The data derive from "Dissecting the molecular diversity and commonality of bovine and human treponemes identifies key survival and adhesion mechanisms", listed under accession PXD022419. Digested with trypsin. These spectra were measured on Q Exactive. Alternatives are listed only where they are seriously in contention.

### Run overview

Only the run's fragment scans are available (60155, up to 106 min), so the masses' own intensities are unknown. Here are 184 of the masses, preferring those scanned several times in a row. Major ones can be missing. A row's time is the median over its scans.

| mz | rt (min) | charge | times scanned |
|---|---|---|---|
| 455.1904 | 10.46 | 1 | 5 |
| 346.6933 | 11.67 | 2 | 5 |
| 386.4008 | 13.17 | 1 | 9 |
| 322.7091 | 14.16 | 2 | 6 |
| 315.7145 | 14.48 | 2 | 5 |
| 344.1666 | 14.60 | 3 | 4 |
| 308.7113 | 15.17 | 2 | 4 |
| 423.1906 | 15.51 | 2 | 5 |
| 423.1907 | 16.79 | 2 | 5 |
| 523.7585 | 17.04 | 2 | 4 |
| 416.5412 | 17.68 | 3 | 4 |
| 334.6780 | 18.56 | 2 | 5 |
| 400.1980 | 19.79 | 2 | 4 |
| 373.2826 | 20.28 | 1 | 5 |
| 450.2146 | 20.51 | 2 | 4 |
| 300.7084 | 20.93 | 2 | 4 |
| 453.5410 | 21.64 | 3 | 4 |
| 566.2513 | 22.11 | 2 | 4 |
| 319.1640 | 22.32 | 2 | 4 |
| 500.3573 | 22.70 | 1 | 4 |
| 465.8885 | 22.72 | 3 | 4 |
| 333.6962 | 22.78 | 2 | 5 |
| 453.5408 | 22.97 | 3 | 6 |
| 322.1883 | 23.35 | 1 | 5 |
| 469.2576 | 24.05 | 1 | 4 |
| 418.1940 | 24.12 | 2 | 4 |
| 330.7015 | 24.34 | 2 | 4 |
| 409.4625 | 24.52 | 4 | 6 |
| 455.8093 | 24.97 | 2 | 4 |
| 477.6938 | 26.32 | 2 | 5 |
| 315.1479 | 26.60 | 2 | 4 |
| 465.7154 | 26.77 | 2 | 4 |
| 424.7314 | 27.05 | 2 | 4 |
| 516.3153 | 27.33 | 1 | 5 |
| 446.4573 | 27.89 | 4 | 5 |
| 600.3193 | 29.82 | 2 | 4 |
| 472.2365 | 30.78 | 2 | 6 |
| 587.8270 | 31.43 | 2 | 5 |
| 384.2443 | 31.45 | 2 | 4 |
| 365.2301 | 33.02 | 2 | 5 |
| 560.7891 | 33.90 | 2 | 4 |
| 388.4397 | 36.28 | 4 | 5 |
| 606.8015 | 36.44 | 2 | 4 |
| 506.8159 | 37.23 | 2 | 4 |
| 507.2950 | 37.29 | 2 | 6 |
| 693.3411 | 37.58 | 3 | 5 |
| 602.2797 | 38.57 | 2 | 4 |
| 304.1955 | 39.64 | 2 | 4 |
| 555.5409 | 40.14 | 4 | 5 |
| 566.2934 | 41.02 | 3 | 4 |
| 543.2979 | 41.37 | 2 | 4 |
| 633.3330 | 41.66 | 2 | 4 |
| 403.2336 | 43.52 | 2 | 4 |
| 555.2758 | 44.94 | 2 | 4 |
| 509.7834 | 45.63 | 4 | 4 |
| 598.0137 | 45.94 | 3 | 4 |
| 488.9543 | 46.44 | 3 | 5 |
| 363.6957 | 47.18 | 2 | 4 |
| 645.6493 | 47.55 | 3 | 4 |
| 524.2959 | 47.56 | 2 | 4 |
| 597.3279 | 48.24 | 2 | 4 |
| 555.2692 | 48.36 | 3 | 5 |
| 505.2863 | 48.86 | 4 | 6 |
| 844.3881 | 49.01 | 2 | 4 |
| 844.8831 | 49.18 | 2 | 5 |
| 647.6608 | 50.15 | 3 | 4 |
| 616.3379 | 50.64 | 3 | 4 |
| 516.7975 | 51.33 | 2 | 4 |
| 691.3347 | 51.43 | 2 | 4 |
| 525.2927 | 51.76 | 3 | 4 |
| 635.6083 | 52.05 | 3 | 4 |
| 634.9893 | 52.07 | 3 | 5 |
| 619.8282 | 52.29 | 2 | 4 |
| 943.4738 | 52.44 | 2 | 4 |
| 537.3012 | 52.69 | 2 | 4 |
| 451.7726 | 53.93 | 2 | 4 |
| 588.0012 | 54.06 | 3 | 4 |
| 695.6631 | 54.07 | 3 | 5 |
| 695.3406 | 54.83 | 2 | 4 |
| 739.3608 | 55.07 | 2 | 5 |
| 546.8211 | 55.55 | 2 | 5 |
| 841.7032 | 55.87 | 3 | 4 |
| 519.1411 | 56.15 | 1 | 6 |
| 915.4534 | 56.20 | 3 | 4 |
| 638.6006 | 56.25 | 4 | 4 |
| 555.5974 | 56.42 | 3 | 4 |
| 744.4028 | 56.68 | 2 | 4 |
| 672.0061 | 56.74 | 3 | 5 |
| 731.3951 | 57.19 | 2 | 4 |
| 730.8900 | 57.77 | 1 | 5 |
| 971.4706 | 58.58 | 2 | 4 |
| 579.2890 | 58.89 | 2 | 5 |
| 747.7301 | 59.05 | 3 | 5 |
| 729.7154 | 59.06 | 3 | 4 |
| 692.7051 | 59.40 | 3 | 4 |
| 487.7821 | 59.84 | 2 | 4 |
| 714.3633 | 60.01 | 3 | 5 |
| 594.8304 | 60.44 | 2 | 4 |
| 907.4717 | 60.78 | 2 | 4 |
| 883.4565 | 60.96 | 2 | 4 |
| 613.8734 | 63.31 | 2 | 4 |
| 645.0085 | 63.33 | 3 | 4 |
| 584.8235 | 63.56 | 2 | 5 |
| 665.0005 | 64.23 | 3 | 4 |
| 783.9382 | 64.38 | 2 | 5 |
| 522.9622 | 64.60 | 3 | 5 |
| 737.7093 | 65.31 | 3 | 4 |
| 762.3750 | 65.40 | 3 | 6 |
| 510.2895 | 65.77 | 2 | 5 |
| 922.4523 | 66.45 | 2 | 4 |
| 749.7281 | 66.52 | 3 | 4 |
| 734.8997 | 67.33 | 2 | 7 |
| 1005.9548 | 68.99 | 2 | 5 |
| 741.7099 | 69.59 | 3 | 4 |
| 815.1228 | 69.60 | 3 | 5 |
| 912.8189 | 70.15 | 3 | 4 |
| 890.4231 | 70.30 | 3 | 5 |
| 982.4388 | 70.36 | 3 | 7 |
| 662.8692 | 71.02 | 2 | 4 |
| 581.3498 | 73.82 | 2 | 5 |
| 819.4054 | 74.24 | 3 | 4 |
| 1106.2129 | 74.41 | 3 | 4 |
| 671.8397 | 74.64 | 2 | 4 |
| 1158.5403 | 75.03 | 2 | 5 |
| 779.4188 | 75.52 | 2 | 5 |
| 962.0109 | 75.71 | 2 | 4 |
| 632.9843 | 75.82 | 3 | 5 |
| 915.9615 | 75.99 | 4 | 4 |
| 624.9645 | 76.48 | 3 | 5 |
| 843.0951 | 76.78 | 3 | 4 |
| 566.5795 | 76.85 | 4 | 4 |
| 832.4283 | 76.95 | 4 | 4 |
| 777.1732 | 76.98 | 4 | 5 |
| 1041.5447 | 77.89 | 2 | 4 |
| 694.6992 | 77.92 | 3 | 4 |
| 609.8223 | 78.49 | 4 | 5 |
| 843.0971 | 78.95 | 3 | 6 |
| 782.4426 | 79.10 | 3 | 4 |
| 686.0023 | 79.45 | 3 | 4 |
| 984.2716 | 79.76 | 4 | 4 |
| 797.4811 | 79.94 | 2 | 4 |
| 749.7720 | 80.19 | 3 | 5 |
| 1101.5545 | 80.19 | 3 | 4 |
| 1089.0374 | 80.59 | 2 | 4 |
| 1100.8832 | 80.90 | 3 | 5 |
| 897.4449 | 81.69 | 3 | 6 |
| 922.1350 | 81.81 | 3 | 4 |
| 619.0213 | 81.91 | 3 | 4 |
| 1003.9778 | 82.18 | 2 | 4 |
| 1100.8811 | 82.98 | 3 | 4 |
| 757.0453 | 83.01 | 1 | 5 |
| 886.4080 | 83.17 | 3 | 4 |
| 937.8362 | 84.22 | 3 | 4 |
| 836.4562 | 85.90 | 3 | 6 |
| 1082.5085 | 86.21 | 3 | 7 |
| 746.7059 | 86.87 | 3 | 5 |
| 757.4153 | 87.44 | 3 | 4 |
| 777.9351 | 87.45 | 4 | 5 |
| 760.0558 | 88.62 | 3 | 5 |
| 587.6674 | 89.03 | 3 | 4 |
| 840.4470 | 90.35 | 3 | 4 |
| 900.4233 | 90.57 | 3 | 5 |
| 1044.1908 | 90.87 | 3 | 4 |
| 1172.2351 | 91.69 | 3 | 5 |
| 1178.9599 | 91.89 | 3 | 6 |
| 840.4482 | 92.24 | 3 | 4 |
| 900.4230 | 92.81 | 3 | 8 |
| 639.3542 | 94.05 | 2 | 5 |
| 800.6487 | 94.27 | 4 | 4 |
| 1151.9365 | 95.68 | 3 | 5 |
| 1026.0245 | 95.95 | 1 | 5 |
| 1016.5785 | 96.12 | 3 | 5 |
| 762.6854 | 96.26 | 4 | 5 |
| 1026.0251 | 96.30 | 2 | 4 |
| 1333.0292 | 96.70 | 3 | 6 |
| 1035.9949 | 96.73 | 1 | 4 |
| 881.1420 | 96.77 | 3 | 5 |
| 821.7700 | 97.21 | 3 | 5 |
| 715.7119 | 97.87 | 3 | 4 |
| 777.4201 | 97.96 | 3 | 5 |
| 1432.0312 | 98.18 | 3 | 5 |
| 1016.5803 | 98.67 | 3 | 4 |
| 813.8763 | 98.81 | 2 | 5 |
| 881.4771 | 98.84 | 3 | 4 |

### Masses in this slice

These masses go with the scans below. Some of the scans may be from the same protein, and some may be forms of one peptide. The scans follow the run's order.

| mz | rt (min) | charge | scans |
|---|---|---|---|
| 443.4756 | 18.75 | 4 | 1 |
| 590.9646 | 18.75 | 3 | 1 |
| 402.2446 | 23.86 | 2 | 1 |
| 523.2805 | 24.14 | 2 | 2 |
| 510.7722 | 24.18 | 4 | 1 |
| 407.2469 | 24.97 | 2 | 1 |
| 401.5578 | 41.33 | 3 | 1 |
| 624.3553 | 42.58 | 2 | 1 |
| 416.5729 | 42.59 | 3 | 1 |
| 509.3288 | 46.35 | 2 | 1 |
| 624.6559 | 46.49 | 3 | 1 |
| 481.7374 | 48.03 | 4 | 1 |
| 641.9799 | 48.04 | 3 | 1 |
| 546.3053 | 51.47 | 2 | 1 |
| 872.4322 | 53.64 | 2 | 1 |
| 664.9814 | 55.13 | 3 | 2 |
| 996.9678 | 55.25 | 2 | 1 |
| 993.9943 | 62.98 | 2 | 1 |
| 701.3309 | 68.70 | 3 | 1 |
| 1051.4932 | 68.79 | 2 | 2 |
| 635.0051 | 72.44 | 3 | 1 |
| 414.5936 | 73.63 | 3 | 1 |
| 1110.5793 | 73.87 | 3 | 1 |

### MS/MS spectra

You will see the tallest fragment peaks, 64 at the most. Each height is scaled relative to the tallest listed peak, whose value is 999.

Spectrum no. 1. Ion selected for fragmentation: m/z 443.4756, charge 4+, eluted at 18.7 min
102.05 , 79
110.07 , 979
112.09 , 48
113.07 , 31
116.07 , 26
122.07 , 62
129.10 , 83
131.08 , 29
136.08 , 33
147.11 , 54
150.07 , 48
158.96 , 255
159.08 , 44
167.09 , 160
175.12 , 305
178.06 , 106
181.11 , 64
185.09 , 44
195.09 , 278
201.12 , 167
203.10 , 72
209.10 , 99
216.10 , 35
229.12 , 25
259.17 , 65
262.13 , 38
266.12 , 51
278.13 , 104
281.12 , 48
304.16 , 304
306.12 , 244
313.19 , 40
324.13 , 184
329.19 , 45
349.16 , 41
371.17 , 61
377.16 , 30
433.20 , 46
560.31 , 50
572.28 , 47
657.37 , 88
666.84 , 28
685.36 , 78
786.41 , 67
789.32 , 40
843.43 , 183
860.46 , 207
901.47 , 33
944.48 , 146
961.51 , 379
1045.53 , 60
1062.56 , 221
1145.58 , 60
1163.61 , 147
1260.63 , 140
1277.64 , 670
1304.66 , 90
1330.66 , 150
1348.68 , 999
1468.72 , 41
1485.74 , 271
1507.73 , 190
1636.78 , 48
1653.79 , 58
Possible sequences:
#1 VEGHANTTTGTLREER (99%)
Protein: OmpA family protein (TPHV1_20129, A0A0B7GVL3, Treponema phagedenis)
Assigned peaks: 175.12: y1; 304.16: y2; 433.20: y3; 860.46: y7; 961.51: y8; 1062.56: y9; 1163.61: y10; 1277.64: y11; 1348.68: y12; 1485.74: y13; 229.12: b2; 572.28: y4-NH3; 685.36: y5-NH3; 786.41: y6-NH3; 843.43: y7-NH3; 944.48: y8-NH3; 1045.53: y9-NH3; 1260.63: y11-NH3; 1330.66: y12-H2O; 1468.72: y13-NH3; 1653.79: y15-H2O; 201.12: a2; 131.08: internal TG-CO; 159.08: internal TG; 167.09: internal GH-CO; 181.11: internal HA-CO; 185.09: internal TT-H2O; 195.09: internal GH; 203.10: internal TT; 209.10: internal HA; 216.10: internal NT; 266.12: internal GHA; 306.12: internal EGH-H2O; 324.13: internal EGH; 102.05: imm. E; 110.07: imm. H; 112.09: imm. R-NH3

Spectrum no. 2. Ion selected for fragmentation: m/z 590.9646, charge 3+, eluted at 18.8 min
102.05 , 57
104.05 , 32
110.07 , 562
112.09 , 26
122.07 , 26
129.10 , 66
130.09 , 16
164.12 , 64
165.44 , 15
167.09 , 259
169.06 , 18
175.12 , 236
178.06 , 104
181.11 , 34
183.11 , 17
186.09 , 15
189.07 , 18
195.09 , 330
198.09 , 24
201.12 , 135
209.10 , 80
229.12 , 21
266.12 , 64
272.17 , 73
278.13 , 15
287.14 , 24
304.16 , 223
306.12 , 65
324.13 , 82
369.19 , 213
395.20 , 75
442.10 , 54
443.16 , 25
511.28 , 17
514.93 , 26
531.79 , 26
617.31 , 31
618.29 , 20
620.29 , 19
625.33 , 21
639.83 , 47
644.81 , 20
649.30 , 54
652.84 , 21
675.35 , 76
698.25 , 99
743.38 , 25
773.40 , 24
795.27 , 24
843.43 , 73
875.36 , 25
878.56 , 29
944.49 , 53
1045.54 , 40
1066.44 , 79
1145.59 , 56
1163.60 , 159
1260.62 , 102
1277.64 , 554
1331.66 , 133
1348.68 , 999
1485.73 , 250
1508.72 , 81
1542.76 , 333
The same neutral mass as scan 1, in a different charge state and at about the same time. The peaks in common include that scan's b2, y1, y2, y10, y11, y12 and y13.
Possible sequences:
#1 VEGHANTTTGTLREER (99%)
Protein: OmpA family protein (TPHV1_20129, A0A0B7GVL3, Treponema phagedenis)
Assigned peaks: 175.12: y1; 304.16: y2; 531.79: y9++; 1163.60: y10; 1277.64: y11; 1348.68: y12; 1485.73: y13; 743.38: y13++; 1542.76: y14; 514.93: y14+++; 229.12: b2; 287.14: y2-NH3; 843.43: y7-NH3; 944.49: y8-NH3; 1045.54: y9-NH3; 1145.59: y10-H2O; 1260.62: y11-NH3; 1331.66: y12-NH3; 201.12: a2; 167.09: internal GH-CO; 181.11: internal HA-CO; 186.09: internal AN; 195.09: internal GH; 209.10: internal HA; 266.12: internal GHA; 306.12: internal EGH-H2O; 324.13: internal EGH; 102.05: imm. E; 110.07: imm. H; 112.09: imm. R-NH3

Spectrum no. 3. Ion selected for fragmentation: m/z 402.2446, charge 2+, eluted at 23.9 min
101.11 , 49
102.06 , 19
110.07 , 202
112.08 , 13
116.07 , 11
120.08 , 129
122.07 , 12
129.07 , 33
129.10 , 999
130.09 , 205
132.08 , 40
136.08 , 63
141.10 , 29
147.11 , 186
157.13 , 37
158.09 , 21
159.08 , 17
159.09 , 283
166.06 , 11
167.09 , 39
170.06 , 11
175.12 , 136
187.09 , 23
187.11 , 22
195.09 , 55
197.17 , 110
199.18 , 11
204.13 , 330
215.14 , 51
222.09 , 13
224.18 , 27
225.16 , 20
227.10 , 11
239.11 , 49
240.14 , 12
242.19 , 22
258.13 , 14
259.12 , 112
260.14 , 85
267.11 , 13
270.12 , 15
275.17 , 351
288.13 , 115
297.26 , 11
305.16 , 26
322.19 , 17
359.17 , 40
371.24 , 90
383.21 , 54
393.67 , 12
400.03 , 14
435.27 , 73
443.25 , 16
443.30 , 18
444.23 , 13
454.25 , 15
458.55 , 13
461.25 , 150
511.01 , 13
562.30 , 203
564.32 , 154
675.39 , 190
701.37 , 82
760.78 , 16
Possible sequences:
#1 KLTWAGK (99%)
Protein: OmpA family protein (TPHV1_20129, A0A0B7GVL3, Treponema phagedenis)
Assigned peaks: 147.11: y1; 204.13: y2; 275.17: y3; 461.25: y4; 562.30: y5; 675.39: y6; 242.19: b2; 129.10: y1-H2O; 130.09: y1-NH3; 187.11: y2-NH3; 444.23: y4-NH3; 224.18: b2-H2O; 225.16: b2-NH3; 101.11: a1; 359.17: internal TWA; 159.09: imm. W

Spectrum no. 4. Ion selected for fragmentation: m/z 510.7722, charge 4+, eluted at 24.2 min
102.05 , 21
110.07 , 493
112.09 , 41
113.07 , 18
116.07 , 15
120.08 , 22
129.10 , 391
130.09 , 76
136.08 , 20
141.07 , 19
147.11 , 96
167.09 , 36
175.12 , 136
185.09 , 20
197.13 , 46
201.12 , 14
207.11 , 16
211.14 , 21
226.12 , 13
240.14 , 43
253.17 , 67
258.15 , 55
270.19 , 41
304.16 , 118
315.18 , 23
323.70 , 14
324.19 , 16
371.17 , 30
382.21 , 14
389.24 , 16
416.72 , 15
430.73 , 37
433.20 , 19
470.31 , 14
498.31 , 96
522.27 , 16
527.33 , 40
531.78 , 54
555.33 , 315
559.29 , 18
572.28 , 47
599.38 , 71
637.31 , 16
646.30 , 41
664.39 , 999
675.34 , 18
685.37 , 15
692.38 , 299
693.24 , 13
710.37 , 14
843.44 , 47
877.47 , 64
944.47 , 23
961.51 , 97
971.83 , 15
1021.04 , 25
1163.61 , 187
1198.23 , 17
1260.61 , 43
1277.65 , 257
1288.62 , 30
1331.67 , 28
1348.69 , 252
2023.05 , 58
Relative to scan 1, the neutral mass is about 269.19 Da heavier. Shared peaks include that scan's y1, y2, y3, y8, y10, y11 and y12. Moved by the same mass: that scan's b2 to 498.31 (b4 here).
Possible sequences:
#1 IRVEGHANTTTGTLREER (99%)
Protein: OmpA family protein (TPHV1_20129, A0A0B7GVL3, Treponema phagedenis)
Assigned peaks: 175.12: y1; 304.16: y2; 433.20: y3; 430.73: y7++; 961.51: y8; 531.78: y9++; 1163.61: y10; 1277.65: y11; 1348.69: y12; 270.19: b2; 498.31: b4; 555.33: b5; 692.38: b6; 382.21: b7++; 877.47: b8; 572.28: y4-NH3; 685.37: y5-NH3; 843.44: y7-NH3; 944.47: y8-NH3; 1260.61: y11-NH3; 1331.67: y12-NH3; 253.17: b2-NH3; 470.31: a4; 527.33: a5; 664.39: a6; 102.05: imm. E; 110.07: imm. H; 112.09: imm. R-NH3

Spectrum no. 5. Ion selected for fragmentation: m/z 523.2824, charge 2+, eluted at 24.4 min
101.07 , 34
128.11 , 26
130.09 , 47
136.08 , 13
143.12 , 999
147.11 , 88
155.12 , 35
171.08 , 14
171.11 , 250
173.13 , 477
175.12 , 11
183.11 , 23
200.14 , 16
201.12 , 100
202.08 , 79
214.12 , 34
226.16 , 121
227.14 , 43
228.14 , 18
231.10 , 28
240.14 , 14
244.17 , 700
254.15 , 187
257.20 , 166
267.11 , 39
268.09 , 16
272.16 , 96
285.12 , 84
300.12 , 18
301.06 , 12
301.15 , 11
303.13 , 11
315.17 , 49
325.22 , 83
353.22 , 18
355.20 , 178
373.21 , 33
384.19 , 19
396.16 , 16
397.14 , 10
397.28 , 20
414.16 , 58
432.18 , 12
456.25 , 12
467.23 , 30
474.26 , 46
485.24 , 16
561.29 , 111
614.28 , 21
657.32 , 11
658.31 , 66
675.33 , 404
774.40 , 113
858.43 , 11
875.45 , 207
Possible sequences:
#1 GITVNSTEPK (99%)
Protein: OmpA family protein (TPHV1_20129, A0A0B7GVL3, Treponema phagedenis)
Assigned peaks: 147.11: y1; 244.17: y2; 373.21: y3; 474.26: y4; 561.29: y5; 675.33: y6; 774.40: y7; 875.45: y8; 171.11: b2; 272.16: b3; 130.09: y1-NH3; 226.16: y2-H2O; 227.14: y2-NH3; 355.20: y3-H2O; 456.25: y4-H2O; 657.32: y6-H2O; 658.31: y6-NH3; 858.43: y8-NH3; 254.15: b3-H2O; 353.22: b4-H2O; 143.12: a2; 173.13: internal TV-CO; 183.11: internal TV-H2O; 201.12: internal TV; 202.08: internal NS; 214.12: internal VN; 231.10: internal TE; 285.12: internal NST-H2O; 301.15: internal VNS; 303.13: internal NST; 315.17: internal TVN

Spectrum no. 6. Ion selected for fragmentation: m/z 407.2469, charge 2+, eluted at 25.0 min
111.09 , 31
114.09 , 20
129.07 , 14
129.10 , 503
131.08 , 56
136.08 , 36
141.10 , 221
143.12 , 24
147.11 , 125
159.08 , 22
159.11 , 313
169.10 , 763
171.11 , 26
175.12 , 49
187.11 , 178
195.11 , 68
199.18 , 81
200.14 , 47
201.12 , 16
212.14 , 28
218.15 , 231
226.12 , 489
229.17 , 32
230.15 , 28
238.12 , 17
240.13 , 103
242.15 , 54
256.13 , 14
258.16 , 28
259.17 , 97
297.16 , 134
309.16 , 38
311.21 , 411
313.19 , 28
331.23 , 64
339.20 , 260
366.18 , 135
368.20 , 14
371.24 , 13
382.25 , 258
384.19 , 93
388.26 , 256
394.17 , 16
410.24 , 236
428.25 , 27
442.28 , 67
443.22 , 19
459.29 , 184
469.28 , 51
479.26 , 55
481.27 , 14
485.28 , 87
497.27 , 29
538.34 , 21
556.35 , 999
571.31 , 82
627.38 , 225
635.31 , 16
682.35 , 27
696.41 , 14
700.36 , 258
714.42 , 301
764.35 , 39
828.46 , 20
Possible sequences:
#1 VSAPAGIAK (99%)
Protein: OmpA family protein (TPHV1_20129, A0A0B7GVL3, Treponema phagedenis)
Assigned peaks: 147.11: y1; 218.15: y2; 331.23: y3; 388.26: y4; 459.29: y5; 230.15: y5++; 556.35: y6; 627.38: y7; 714.42: y8; 187.11: b2; 129.10: y1-H2O; 200.14: y2-H2O; 201.12: y2-NH3; 696.41: y8-H2O; 169.10: b2-H2O; 240.13: b3-H2O; 159.11: a2; 129.07: internal AG; 131.08: internal SA-CO; 143.12: internal GI-CO; 159.08: internal SA; 171.11: internal GI; 226.12: internal PAG; 238.12: internal SAP-H2O; 242.15: internal AGI; 256.13: internal SAP; 297.16: internal APAG; 313.19: internal AGIA; 339.20: internal PAGI; 410.24: internal PAGIA

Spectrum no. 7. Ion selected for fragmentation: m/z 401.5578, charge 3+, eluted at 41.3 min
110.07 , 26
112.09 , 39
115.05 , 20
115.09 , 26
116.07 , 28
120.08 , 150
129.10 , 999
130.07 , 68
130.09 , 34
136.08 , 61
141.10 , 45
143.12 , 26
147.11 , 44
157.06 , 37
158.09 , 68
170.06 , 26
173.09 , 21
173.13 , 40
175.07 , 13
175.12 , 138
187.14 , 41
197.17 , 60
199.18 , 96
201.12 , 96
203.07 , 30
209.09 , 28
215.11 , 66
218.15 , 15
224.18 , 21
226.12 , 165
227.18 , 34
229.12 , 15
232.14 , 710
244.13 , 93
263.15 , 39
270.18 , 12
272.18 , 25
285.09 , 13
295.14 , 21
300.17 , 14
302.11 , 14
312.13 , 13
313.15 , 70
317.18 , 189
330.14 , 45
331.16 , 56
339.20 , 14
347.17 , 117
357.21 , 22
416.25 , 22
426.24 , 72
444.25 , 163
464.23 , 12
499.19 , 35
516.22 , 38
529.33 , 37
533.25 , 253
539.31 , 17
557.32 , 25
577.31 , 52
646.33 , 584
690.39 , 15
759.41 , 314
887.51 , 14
Possible sequences:
#1 ISDKIIWDGR (99%)
Protein: OmpA family protein (TPHV1_20129, A0A0B7GVL3, Treponema phagedenis)
Assigned peaks: 175.12: y1; 232.14: y2; 347.17: y3; 533.25: y4; 646.33: y5; 759.41: y6; 887.51: y7; 201.12: b2; 444.25: b4; 158.09: y1-NH3; 215.11: y2-NH3; 330.14: y3-NH3; 516.22: y4-NH3; 426.24: b4-H2O; 173.13: a2; 416.25: a4; 175.07: internal SD-CO; 199.18: internal II-CO; 203.07: internal SD; 227.18: internal II; 244.13: internal DK; 272.18: internal IW-CO; 300.17: internal IW; 302.11: internal WD; 313.15: internal SDK-H2O; 331.16: internal SDK; 357.21: internal DKI; 112.09: imm. R-NH3

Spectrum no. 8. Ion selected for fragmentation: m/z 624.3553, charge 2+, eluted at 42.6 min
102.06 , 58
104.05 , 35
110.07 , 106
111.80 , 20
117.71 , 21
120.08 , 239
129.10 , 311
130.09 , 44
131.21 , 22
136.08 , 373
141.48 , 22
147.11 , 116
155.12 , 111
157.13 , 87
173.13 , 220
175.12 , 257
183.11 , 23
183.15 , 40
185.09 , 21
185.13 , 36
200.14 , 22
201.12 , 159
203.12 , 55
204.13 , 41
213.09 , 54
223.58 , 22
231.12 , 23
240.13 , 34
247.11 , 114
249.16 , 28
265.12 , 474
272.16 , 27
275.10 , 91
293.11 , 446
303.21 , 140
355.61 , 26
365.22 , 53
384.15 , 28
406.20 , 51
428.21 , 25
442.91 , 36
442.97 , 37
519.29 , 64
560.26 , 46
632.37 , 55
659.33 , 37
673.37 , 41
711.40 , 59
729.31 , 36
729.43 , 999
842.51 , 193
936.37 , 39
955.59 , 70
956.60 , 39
Possible sequences:
#1 EYLLPLSEKR (99%)
Protein: OmpA family protein (TPHV1_20129, A0A0B7GVL3, Treponema phagedenis)
Assigned peaks: 175.12: y1; 303.21: y2; 632.37: y5; 365.22: y6++; 842.51: y7; 955.59: y8; 293.11: b2; 406.20: b3; 519.29: b4; 729.43: b6; 275.10: b2-H2O; 102.06: a1; 265.12: a2; 173.13: internal LS-CO; 183.11: internal LS-H2O; 201.12: internal LS; 136.08: imm. Y

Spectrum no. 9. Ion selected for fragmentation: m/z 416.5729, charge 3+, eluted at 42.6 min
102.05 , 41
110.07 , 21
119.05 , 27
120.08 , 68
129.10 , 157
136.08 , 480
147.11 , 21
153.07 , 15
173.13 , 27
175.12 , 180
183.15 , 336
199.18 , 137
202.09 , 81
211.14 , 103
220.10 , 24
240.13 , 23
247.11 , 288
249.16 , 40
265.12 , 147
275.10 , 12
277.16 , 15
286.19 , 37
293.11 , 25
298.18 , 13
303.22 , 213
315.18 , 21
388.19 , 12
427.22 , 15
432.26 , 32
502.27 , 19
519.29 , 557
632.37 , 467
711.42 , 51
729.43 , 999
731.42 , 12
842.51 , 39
The same neutral mass as scan 8, in a different charge state and at about the same time. The peaks in common include that scan's b2, b6, y1, y2, y5 and y7.
Possible sequences:
#1 EYLLPLSEKR (99%)
Protein: OmpA family protein (TPHV1_20129, A0A0B7GVL3, Treponema phagedenis)
Assigned peaks: 175.12: y1; 303.22: y2; 432.26: y3; 632.37: y5; 842.51: y7; 293.11: b2; 729.43: b6; 286.19: y2-NH3; 502.27: y4-NH3; 275.10: b2-H2O; 388.19: b3-H2O; 102.05: a1; 265.12: a2; 183.15: internal LP-CO; 211.14: internal LP; 249.16: internal YL-CO; 277.16: internal YL; 298.18: internal PLS; 136.08: imm. Y

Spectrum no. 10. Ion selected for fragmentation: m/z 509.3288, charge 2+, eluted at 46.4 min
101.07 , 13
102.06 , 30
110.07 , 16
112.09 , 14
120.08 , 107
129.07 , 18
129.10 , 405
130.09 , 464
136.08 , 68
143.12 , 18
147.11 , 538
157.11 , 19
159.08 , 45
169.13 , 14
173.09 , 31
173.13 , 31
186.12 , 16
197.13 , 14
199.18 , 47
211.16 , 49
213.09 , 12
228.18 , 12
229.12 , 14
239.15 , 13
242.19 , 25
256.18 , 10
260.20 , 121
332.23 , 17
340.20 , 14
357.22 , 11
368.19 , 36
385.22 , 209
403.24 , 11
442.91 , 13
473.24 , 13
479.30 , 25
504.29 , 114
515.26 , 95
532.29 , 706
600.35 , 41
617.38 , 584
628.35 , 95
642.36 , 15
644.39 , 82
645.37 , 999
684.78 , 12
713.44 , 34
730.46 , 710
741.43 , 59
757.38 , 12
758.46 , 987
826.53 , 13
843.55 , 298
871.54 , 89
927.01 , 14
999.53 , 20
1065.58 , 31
Possible sequences:
#1 RVEFILIK (99%)
Protein: OmpA family protein (TPHV1_20129, A0A0B7GVL3, Treponema phagedenis)
Assigned peaks: 147.11: y1; 260.20: y2; 256.18: b2; 385.22: b3; 532.29: b4; 645.37: b5; 758.46: b6; 871.54: b7; 129.10: y1-H2O; 130.09: y1-NH3; 242.19: y2-H2O; 239.15: b2-NH3; 368.19: b3-NH3; 515.26: b4-NH3; 628.35: b5-NH3; 741.43: b6-NH3; 228.18: a2; 357.22: a3; 504.29: a4; 617.38: a5; 730.46: a6; 843.55: a7; 229.12: internal VE; 102.06: imm. E; 112.09: imm. R-NH3; 120.08: imm. F

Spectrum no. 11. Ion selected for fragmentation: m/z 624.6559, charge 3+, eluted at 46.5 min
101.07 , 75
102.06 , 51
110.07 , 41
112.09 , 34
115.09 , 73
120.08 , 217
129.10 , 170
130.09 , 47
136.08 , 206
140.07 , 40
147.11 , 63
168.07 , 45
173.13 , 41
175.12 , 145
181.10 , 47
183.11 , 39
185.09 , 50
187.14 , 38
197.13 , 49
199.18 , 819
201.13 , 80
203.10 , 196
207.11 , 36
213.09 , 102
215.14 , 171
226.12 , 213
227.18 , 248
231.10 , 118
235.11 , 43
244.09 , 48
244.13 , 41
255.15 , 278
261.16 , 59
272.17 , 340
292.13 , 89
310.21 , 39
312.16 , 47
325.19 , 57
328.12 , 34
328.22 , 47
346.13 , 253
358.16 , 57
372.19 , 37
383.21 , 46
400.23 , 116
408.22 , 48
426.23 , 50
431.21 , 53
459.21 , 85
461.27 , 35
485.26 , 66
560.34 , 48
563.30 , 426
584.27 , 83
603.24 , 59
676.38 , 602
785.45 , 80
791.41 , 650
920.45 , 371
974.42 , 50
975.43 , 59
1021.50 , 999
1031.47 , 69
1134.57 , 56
Possible sequences:
#1 KNEPDFQDLPQVTVNK (90%)
Protein: OmpA family protein (TPHV1_20129, A0A0B7GVL3, Treponema phagedenis)
Assigned peaks: 147.11: y1; 261.16: y2; 461.27: y4; 560.34: y5; 785.45: y7; 372.19: b3; 584.27: b5; 974.42: b8; 129.10: y1-H2O; 130.09: y1-NH3; 244.13: y2-NH3; 226.12: b2-NH3; 101.07: imm. Q; 102.06: imm. E; 120.08: imm. F
Likely also present: LLTEDIYQPR, charge 2, m/z 624.34; its peaks: 175.12: y1; 227.18: b2; 272.17: y2; 328.22: b3; 400.23: y3; 563.30: y4; 676.38: y5; 791.41: y6; 920.45: y7; 1021.50: y8

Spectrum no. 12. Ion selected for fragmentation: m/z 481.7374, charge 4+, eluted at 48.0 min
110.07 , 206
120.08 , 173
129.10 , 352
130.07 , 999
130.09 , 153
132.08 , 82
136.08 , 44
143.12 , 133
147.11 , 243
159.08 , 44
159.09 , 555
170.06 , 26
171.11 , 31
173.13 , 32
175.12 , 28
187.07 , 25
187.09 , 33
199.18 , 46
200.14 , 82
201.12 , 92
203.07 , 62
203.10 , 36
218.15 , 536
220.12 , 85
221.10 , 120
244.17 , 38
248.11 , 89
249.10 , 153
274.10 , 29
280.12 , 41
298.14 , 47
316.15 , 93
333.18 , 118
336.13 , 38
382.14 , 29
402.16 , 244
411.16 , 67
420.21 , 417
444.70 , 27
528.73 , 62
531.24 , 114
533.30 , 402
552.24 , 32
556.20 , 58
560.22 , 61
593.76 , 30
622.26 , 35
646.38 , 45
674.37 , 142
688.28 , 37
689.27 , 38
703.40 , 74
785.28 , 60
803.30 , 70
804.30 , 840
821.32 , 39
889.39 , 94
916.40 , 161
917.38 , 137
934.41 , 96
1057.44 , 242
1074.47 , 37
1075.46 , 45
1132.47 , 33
Possible sequences:
#1 QHSSHEDLWTGIISDAK (99%)
Protein: OmpA family protein (TPHV1_20129, A0A0B7GVL3, Treponema phagedenis)
Assigned peaks: 147.11: y1; 218.15: y2; 333.18: y3; 420.21: y4; 533.30: y5; 646.38: y6; 703.40: y7; 821.32: b7; 411.16: b7++; 934.41: b8; 129.10: y1-H2O; 130.09: y1-NH3; 200.14: y2-H2O; 201.12: y2-NH3; 316.15: y3-NH3; 248.11: b2-H2O; 249.10: b2-NH3; 336.13: b3-NH3; 560.22: b5-NH3; 280.12: b5-H2O++; 688.28: b6-H2O; 689.27: b6-NH3; 803.30: b7-H2O; 804.30: b7-NH3; 402.16: b7-H2O++; 916.40: b8-H2O; 917.38: b8-NH3; 552.24: b9-NH3++; 143.12: internal GI-CO; 159.08: internal TG; 171.11: internal GI; 187.07: internal DA; 203.07: internal SD; 274.10: internal SDA; 382.14: internal HED; 110.07: imm. H; 159.09: imm. W

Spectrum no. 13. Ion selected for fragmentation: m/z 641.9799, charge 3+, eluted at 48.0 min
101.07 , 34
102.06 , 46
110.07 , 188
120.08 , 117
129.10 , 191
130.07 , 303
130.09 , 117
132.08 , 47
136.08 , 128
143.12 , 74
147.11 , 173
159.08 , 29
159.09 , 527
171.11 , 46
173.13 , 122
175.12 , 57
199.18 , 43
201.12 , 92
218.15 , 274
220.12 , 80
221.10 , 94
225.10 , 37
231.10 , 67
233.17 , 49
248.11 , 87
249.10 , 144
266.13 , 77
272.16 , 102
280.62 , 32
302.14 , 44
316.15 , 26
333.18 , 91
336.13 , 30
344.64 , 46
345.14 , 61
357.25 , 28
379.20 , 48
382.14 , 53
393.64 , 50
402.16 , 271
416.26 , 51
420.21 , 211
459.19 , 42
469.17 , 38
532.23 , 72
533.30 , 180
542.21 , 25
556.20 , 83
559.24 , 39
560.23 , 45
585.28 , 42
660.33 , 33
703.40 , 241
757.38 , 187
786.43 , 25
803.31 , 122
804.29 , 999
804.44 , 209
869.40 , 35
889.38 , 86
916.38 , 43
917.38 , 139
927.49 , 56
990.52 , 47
Same neutral mass as scan 12, in a different charge state and at about the same time. The peaks in common include that scan's y1, y2, y3, y4, y5 and y7.
Possible sequences:
#1 QHSSHEDLWTGIISDAK (99%)
Protein: OmpA family protein (TPHV1_20129, A0A0B7GVL3, Treponema phagedenis)
Assigned peaks: 147.11: y1; 218.15: y2; 333.18: y3; 420.21: y4; 533.30: y5; 703.40: y7; 804.44: y8; 990.52: y9; 266.13: b2; 129.10: y1-H2O; 130.09: y1-NH3; 201.12: y2-NH3; 316.15: y3-NH3; 786.43: y8-H2O; 248.11: b2-H2O; 249.10: b2-NH3; 336.13: b3-NH3; 559.24: b5-H2O; 560.23: b5-NH3; 344.64: b6-H2O++; 345.14: b6-NH3++; 803.31: b7-H2O; 804.29: b7-NH3; 402.16: b7-H2O++; 916.38: b8-H2O; 917.38: b8-NH3; 459.19: b8-NH3++; 101.07: a1; 143.12: internal GI-CO; 159.08: internal TG; 171.11: internal GI; 225.10: internal HS; 272.16: internal TGI; 382.14: internal HED; 469.17: internal SHED; 102.06: imm. E; 110.07: imm. H; 159.09: imm. W

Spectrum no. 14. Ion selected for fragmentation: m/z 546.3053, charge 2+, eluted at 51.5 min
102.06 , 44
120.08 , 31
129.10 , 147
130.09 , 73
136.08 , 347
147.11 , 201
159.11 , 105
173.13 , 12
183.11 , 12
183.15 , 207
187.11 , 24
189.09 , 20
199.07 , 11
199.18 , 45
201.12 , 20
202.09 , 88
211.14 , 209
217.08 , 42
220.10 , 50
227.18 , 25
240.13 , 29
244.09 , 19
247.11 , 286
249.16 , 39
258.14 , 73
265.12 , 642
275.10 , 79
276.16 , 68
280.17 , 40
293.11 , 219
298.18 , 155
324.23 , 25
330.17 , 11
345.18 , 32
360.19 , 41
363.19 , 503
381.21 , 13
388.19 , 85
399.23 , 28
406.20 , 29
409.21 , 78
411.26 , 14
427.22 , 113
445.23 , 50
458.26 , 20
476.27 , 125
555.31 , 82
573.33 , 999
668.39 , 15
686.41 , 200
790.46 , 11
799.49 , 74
Relative to scan 8, the neutral mass is about 156.10 Da lighter. Shared peaks include that scan's b2 and b3. Shifted by that mass: that scan's y2 to 147.11 (y1 here), y5 to 476.27 (y4 here), y7 to 686.41 (y6 here), y8 to 799.49 (y7 here).
Possible sequences:
#1 EYLLPLSEK (99%)
Protein: OmpA family protein (TPHV1_20129, A0A0B7GVL3, Treponema phagedenis)
Assigned peaks: 147.11: y1; 276.16: y2; 363.19: y3; 476.27: y4; 573.33: y5; 686.41: y6; 799.49: y7; 293.11: b2; 406.20: b3; 129.10: y1-H2O; 130.09: y1-NH3; 258.14: y2-H2O; 345.18: y3-H2O; 458.26: y4-H2O; 555.31: y5-H2O; 668.39: y6-H2O; 275.10: b2-H2O; 388.19: b3-H2O; 102.06: a1; 265.12: a2; 173.13: internal LS-CO; 183.11: internal LS-H2O; 183.15: internal LP-CO; 189.09: internal SE-CO; 199.07: internal SE-H2O; 199.18: internal LL-CO; 201.12: internal LS; 211.14: internal LP; 217.08: internal SE; 227.18: internal LL; 280.17: internal PLS-H2O; 298.18: internal PLS; 324.23: internal LLP; 330.17: internal LSE; 411.26: internal LPLS; 427.22: internal PLSE; 136.08: imm. Y

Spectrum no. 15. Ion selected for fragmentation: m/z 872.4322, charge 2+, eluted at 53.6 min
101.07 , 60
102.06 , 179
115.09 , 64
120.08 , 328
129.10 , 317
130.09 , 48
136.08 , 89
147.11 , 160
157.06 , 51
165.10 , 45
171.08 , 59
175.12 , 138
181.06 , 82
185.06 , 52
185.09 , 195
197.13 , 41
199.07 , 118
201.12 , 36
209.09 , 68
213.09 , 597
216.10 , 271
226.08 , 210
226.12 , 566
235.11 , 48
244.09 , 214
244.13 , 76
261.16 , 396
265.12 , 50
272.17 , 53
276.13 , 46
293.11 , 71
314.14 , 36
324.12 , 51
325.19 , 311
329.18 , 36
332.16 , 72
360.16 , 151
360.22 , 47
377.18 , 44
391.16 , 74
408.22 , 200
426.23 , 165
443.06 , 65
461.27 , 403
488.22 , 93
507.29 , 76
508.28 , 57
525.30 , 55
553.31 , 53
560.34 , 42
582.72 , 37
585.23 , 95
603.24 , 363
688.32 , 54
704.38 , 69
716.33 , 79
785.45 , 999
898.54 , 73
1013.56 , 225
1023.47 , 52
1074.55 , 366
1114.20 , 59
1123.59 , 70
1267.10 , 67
Relative to scan 11, the neutral mass is about 128.10 Da lighter. Shared peaks include scan 11's y1, y2, y4, y5 and y7. Shifted by that mass: that scan's b3 to 244.09 (b2 here).
Possible sequences:
#1 NEPDFQDLPQVTVNK (99%)
Protein: OmpA family protein (TPHV1_20129, A0A0B7GVL3, Treponema phagedenis)
Assigned peaks: 147.11: y1; 261.16: y2; 360.22: y3; 461.27: y4; 560.34: y5; 785.45: y7; 898.54: y8; 1013.56: y9; 507.29: y9++; 244.09: b2; 603.24: b5; 129.10: y1-H2O; 130.09: y1-NH3; 244.13: y2-NH3; 226.08: b2-H2O; 324.12: b3-NH3; 585.23: b5-H2O; 216.10: a2; 185.09: internal PD-CO; 201.12: internal VT; 213.09: internal PD; 226.12: internal PQ; 276.13: internal FQ; 325.19: internal PQV; 329.18: internal QVT; 360.16: internal PDF; 391.16: internal DFQ; 426.23: internal PQVT; 488.22: internal PDFQ; 525.30: internal PQVTV; 101.07: imm. Q; 102.06: imm. E; 120.08: imm. F

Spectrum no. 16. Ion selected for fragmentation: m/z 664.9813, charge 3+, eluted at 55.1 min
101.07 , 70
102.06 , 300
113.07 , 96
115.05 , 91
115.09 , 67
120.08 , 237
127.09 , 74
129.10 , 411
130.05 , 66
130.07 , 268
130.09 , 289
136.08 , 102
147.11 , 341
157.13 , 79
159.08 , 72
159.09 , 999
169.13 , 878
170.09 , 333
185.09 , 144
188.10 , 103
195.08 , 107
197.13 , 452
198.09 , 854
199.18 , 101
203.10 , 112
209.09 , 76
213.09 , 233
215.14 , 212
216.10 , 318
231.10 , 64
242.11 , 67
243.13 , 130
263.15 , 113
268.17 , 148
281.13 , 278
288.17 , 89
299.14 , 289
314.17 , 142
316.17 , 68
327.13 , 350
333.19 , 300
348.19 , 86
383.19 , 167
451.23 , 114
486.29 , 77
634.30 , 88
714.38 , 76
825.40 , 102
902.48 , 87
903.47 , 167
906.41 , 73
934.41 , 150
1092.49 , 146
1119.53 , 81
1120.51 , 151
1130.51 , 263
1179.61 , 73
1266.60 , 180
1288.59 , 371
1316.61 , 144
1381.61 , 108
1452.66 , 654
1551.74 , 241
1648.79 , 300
Possible sequences:
#1 GGTEPVADFTDRNNWWK (99%)
Protein: OmpA family protein (TPHV1_20129, A0A0B7GVL3, Treponema phagedenis)
Assigned peaks: 147.11: y1; 333.19: y2; 903.47: y6; 1119.53: y8; 1266.60: y9; 1381.61: y10; 1452.66: y11; 1551.74: y12; 1648.79: y13; 115.05: b2; 216.10: b3; 129.10: y1-H2O; 130.09: y1-NH3; 316.17: y2-NH3; 198.09: b3-H2O; 327.13: b4-H2O; 188.10: a3; 159.08: internal GT; 169.13: internal PV-CO; 197.13: internal PV; 203.10: internal TE-CO; 213.09: internal TE-H2O; 231.10: internal TE; 268.17: internal PVA; 383.19: internal PVAD; 102.06: imm. E; 120.08: imm. F; 159.09: imm. W

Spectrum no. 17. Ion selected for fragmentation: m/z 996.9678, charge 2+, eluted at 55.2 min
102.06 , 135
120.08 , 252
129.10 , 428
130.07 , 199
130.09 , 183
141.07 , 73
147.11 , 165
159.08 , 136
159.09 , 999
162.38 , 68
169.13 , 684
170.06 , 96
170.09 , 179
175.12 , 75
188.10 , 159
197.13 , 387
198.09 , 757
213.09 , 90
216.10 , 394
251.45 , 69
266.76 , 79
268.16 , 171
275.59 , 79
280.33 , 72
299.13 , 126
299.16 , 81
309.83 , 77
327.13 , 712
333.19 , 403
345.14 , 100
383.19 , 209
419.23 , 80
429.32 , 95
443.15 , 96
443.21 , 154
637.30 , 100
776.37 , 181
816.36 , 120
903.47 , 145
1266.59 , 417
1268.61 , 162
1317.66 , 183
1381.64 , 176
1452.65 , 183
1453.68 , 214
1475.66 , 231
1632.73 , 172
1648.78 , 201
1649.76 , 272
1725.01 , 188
The same neutral mass as scan 16, at another charge and at about the same time. Shared peaks include that scan's b3, y1, y2, y6, y9, y10, y11 and y13.
Possible sequences:
#1 GGTEPVADFTDRNNWWK (99%)
Protein: OmpA family protein (TPHV1_20129, A0A0B7GVL3, Treponema phagedenis)
Assigned peaks: 147.11: y1; 333.19: y2; 903.47: y6; 1266.59: y9; 1381.64: y10; 1452.65: y11; 776.37: y12++; 1648.78: y13; 216.10: b3; 345.14: b4; 129.10: y1-H2O; 130.09: y1-NH3; 198.09: b3-H2O; 327.13: b4-H2O; 188.10: a3; 169.13: internal PV-CO; 197.13: internal PV; 268.16: internal PVA; 383.19: internal PVAD; 102.06: imm. E; 120.08: imm. F; 159.09: imm. W

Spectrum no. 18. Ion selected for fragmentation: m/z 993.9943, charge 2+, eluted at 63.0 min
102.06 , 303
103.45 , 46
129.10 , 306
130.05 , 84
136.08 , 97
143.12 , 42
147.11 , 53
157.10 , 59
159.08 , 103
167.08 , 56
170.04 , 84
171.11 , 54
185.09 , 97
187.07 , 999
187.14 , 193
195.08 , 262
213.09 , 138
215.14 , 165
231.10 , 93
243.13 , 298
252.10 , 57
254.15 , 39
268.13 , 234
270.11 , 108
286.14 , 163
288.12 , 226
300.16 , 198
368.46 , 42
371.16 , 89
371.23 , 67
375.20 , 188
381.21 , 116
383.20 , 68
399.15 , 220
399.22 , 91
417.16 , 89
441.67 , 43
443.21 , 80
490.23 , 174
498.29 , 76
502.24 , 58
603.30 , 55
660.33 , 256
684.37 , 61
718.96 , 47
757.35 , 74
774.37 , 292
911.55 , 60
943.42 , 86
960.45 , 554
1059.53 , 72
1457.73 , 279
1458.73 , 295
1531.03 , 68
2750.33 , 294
Possible sequences:
#1 ETGELPSTLVWNGLDNNK (99%)
Protein: OmpA family protein (TPHV1_20129, A0A0B7GVL3, Treponema phagedenis)
Assigned peaks: 147.11: y1; 375.20: y3; 490.23: y4; 603.30: y5; 660.33: y6; 774.37: y7; 960.45: y8; 1059.53: y9; 1457.73: y13; 231.10: b2; 288.12: b3; 417.16: b4; 129.10: y1-H2O; 757.35: y7-NH3; 943.42: y8-NH3; 213.09: b2-H2O; 270.11: b3-H2O; 399.15: b4-H2O; 102.06: a1; 268.13: internal PST-H2O; 286.14: internal PST; 300.16: internal GEL; 399.22: internal LPST; 498.29: internal PSTLV; 684.37: internal PSTLVW; 1458.73: y13 isotope

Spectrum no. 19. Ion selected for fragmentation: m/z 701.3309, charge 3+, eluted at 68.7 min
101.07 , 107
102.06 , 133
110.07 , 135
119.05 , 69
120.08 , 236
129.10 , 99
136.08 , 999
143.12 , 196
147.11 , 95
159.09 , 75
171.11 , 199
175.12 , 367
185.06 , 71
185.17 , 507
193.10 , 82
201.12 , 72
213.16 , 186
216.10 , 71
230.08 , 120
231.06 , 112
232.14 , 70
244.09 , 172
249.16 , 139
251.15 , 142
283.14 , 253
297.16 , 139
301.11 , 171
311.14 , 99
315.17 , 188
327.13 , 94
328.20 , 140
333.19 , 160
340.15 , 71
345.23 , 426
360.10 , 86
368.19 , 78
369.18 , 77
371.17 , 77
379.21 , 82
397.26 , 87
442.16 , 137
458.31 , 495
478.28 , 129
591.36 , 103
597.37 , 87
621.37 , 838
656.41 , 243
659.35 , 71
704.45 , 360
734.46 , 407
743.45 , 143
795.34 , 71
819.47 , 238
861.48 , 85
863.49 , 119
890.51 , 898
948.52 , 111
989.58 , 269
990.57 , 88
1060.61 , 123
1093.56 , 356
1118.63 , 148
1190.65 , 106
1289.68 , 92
Possible sequences:
#1 YFSPDNDGIDDELYIGLR (90%)
Protein: OmpA family protein (TPHV1_20129, A0A0B7GVL3, Treponema phagedenis)
Assigned peaks: 175.12: y1; 345.23: y3; 458.31: y4; 621.37: y5; 734.46: y6; 1093.56: y9; 311.14: b2; 328.20: y3-NH3; 283.14: a2; 327.13: internal PDN; 360.10: internal DDE; 442.16: internal PDND; 102.06: imm. E; 120.08: imm. F; 136.08: imm. Y
Likely also present: QDIGAC[Carbamidomethyl]VLQGLSTYSLHLK, charge 3, m/z 701.70; its peaks: 147.11: y1; 244.09: b2; 397.26: y3; 597.37: y5; 861.48: y7; 948.52: y8; 1118.63: y10

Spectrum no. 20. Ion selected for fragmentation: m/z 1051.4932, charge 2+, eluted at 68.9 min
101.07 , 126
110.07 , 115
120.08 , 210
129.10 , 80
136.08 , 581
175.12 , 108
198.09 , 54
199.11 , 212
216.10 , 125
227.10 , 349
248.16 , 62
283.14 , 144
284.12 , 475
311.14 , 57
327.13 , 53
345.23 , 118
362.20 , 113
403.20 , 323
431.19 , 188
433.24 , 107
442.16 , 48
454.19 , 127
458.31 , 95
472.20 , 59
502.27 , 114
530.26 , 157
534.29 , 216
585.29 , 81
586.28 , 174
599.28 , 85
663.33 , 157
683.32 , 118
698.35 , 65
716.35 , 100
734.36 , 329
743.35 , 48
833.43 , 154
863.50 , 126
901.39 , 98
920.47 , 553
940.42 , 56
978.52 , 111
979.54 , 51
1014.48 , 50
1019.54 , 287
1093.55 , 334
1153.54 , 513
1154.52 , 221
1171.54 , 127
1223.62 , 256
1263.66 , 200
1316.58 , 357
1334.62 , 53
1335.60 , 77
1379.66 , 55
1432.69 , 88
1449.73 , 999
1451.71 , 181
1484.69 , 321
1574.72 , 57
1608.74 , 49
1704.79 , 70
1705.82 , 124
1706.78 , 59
The same neutral mass as scan 19, in a different charge state and at about the same time. Shared peaks include that scan's b2, y1, y3, y4 and y9.
Possible sequences:
#1 YFSPDNDGIDDELYIGLR (99%)
Protein: OmpA family protein (TPHV1_20129, A0A0B7GVL3, Treponema phagedenis)
Assigned peaks: 175.12: y1; 345.23: y3; 458.31: y4; 863.50: y7; 978.52: y8; 1093.55: y9; 1263.66: y11; 311.14: b2; 283.14: a2; 120.08: imm. F; 136.08: imm. Y

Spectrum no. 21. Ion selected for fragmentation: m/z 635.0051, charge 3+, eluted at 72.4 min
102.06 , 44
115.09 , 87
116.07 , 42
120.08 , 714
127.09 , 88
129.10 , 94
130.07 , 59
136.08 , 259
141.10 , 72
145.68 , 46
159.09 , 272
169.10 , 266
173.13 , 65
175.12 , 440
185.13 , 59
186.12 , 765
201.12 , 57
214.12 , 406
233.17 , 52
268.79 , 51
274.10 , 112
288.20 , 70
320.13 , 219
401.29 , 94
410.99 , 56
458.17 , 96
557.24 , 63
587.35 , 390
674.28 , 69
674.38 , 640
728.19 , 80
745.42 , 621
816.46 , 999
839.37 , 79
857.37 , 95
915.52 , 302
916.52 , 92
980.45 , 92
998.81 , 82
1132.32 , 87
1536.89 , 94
Possible sequences:
#1 NVSDWSVSIVAASGEIIR (99%)
Protein: OmpA family protein (TPHV1_20129, A0A0B7GVL3, Treponema phagedenis)
Assigned peaks: 175.12: y1; 288.20: y2; 401.29: y3; 587.35: y5; 674.38: y6; 745.42: y7; 816.46: y8; 915.52: y9; 214.12: b2; 186.12: a2; 173.13: internal SI-CO; 201.12: internal SI; 274.10: internal SGE; 102.06: imm. E; 159.09: imm. W

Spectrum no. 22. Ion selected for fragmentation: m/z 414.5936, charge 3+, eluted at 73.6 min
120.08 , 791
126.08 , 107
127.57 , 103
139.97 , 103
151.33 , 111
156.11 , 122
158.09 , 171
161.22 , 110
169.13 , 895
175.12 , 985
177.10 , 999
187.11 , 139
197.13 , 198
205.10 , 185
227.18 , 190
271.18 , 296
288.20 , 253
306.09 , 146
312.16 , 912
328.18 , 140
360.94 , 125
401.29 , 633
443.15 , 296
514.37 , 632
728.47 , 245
Possible sequences:
#1 GFIPVDVLIIR (99%)
Protein: OmpA family protein (TPHV1_20129, A0A0B7GVL3, Treponema phagedenis)
Assigned peaks: 175.12: y1; 288.20: y2; 401.29: y3; 514.37: y4; 728.47: y6; 205.10: b2; 158.09: y1-NH3; 271.18: y2-NH3; 177.10: a2; 169.13: internal PV-CO; 197.13: internal PV; 227.18: internal LI; 312.16: internal PVD; 120.08: imm. F

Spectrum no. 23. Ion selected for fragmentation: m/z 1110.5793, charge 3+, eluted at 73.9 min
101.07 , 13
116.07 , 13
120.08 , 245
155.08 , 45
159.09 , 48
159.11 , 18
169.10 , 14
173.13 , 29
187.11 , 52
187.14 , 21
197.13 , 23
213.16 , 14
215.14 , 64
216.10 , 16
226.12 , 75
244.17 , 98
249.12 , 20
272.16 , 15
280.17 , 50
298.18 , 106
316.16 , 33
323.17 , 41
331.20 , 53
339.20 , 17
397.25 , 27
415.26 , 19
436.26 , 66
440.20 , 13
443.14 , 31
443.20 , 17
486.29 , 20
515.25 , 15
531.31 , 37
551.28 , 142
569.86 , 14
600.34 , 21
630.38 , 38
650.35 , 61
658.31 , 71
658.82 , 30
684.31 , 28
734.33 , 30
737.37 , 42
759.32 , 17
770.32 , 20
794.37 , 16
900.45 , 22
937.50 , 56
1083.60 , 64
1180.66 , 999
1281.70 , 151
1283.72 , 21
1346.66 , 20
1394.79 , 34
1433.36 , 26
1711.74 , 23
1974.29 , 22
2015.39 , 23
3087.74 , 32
Possible sequences:
#1 ITTVANDNAEANTSTFVSVLTPPQIDVSLSPK (90%)
Protein: OmpA family protein (TPHV1_20129, A0A0B7GVL3, Treponema phagedenis)
Assigned peaks: 244.17: y2; 331.20: y3; 531.31: y5; 630.38: y6; 1083.60: y10; 1180.66: y11; 1281.70: y12; 1394.79: y13; 215.14: b2; 415.26: b4; 486.29: b5; 600.34: b6; 900.45: b9; 197.13: b2-H2O; 298.18: b3-H2O; 397.25: b4-H2O; 187.14: a2; 159.11: internal VS-CO; 169.10: internal VS-H2O; 187.11: internal VS; 213.16: internal VL; 216.10: internal NT; 226.12: internal PQ; 249.12: internal TF; 272.16: internal TVA; 323.17: internal PPQ; 339.20: internal PQI; 436.26: internal PPQI; 551.28: internal PPQID; 650.35: internal PPQIDV; 101.07: imm. Q; 120.08: imm. F

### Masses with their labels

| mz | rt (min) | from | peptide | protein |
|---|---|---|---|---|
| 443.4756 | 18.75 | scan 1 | VEGHANTTTGTLREER | OmpA family protein (A0A0B7GVL3) |
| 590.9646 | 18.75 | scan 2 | VEGHANTTTGTLREER | OmpA family protein (A0A0B7GVL3) |
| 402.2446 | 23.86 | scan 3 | KLTWAGK | OmpA family protein (A0A0B7GVL3) |
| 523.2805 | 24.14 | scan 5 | GITVNSTEPK | OmpA family protein (A0A0B7GVL3) |
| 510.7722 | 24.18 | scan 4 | IRVEGHANTTTGTLREER | OmpA family protein (A0A0B7GVL3) |
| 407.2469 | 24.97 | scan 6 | VSAPAGIAK | OmpA family protein (A0A0B7GVL3) |
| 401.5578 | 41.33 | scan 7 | ISDKIIWDGR | OmpA family protein (A0A0B7GVL3) |
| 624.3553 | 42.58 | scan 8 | EYLLPLSEKR | OmpA family protein (A0A0B7GVL3) |
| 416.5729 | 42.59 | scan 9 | EYLLPLSEKR | OmpA family protein (A0A0B7GVL3) |
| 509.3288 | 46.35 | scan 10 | RVEFILIK | OmpA family protein (A0A0B7GVL3) |
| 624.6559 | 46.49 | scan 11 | KNEPDFQDLPQVTVNK | OmpA family protein (A0A0B7GVL3) |
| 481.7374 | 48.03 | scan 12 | QHSSHEDLWTGIISDAK | OmpA family protein (A0A0B7GVL3) |
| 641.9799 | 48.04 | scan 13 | QHSSHEDLWTGIISDAK | OmpA family protein (A0A0B7GVL3) |
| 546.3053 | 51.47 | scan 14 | EYLLPLSEK | OmpA family protein (A0A0B7GVL3) |
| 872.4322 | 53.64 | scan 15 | NEPDFQDLPQVTVNK | OmpA family protein (A0A0B7GVL3) |
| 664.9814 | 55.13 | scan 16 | GGTEPVADFTDRNNWWK | OmpA family protein (A0A0B7GVL3) |
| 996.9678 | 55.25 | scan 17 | GGTEPVADFTDRNNWWK | OmpA family protein (A0A0B7GVL3) |
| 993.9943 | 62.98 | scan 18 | ETGELPSTLVWNGLDNNK | OmpA family protein (A0A0B7GVL3) |
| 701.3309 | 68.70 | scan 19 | YFSPDNDGIDDELYIGLR | OmpA family protein (A0A0B7GVL3) |
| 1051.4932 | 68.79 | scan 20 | YFSPDNDGIDDELYIGLR | OmpA family protein (A0A0B7GVL3) |
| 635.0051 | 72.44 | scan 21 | NVSDWSVSIVAASGEIIR | OmpA family protein (A0A0B7GVL3) |
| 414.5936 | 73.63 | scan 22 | GFIPVDVLIIR | OmpA family protein (A0A0B7GVL3) |
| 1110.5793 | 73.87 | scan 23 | ITTVANDNAEANTSTFVSVLTPPQIDVSLSPK | OmpA family protein (A0A0B7GVL3) |

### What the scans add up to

- Scans 1, 2, 3, 4, 5, 6, 7, 8, 9, 10, 11, 12, 13, 14, 15, 16, 17, 18, 19, 20, 21, 22 and 23: 18 peptides of OmpA family protein (TPHV1_20129, A0A0B7GVL3, Treponema phagedenis). These scans cover residues 922-938, 944-950, 991-1000, 1032-1049, 1055-1072, 1085-1143, 1168-1177, 1209-1219, 1235-1250, 1270-1297, 1321-1337 and 1340-1347 of its 1347 residues.